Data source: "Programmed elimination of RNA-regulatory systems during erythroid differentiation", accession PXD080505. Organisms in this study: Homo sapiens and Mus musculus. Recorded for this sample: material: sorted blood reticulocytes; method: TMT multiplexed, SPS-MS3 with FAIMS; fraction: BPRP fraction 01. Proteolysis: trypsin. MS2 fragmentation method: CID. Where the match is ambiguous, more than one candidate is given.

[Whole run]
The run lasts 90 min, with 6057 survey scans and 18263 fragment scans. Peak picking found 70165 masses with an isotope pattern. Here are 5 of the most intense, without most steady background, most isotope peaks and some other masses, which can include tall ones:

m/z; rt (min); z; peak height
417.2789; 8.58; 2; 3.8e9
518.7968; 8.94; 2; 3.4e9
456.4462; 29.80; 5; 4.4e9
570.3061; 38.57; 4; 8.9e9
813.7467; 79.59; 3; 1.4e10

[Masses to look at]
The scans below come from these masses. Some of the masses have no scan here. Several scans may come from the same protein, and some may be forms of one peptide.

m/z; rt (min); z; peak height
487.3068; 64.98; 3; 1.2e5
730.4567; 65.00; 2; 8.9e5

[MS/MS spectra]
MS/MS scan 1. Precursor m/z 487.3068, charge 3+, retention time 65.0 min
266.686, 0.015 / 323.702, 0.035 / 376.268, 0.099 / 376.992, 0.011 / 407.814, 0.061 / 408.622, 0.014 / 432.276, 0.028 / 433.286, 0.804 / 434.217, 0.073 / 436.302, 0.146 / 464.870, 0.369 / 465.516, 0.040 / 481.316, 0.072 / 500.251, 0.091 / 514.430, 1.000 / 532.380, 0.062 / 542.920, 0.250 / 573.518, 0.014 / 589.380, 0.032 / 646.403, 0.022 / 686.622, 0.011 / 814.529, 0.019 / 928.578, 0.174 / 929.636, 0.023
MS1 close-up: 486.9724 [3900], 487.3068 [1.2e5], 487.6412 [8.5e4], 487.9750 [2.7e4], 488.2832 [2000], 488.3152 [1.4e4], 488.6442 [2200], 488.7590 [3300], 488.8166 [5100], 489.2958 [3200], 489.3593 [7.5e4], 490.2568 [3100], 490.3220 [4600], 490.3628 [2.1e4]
Candidate: [+229.1629]-LVMLGAGGVGK[+229.1629] [firm]
From: GTP-binding protein Rit1 (Rit1, P70426)
Assignments:
y1	376.27
y2	433.29
y3	532.38
y3(2+)	266.69
y4	589.38
y5	646.40
y5(2+)	323.70
b6	814.53
b8	928.58
precursor-18(3+)	481.32

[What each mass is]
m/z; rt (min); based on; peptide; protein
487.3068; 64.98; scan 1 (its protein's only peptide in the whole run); [+229.1629]-LVMLGAGGVGK[+229.1629]; Rit1 (rests on one peptide)
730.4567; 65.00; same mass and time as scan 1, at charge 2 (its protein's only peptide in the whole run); [+229.1629]-LVMLGAGGVGK[+229.1629]; Rit1 (rests on one peptide)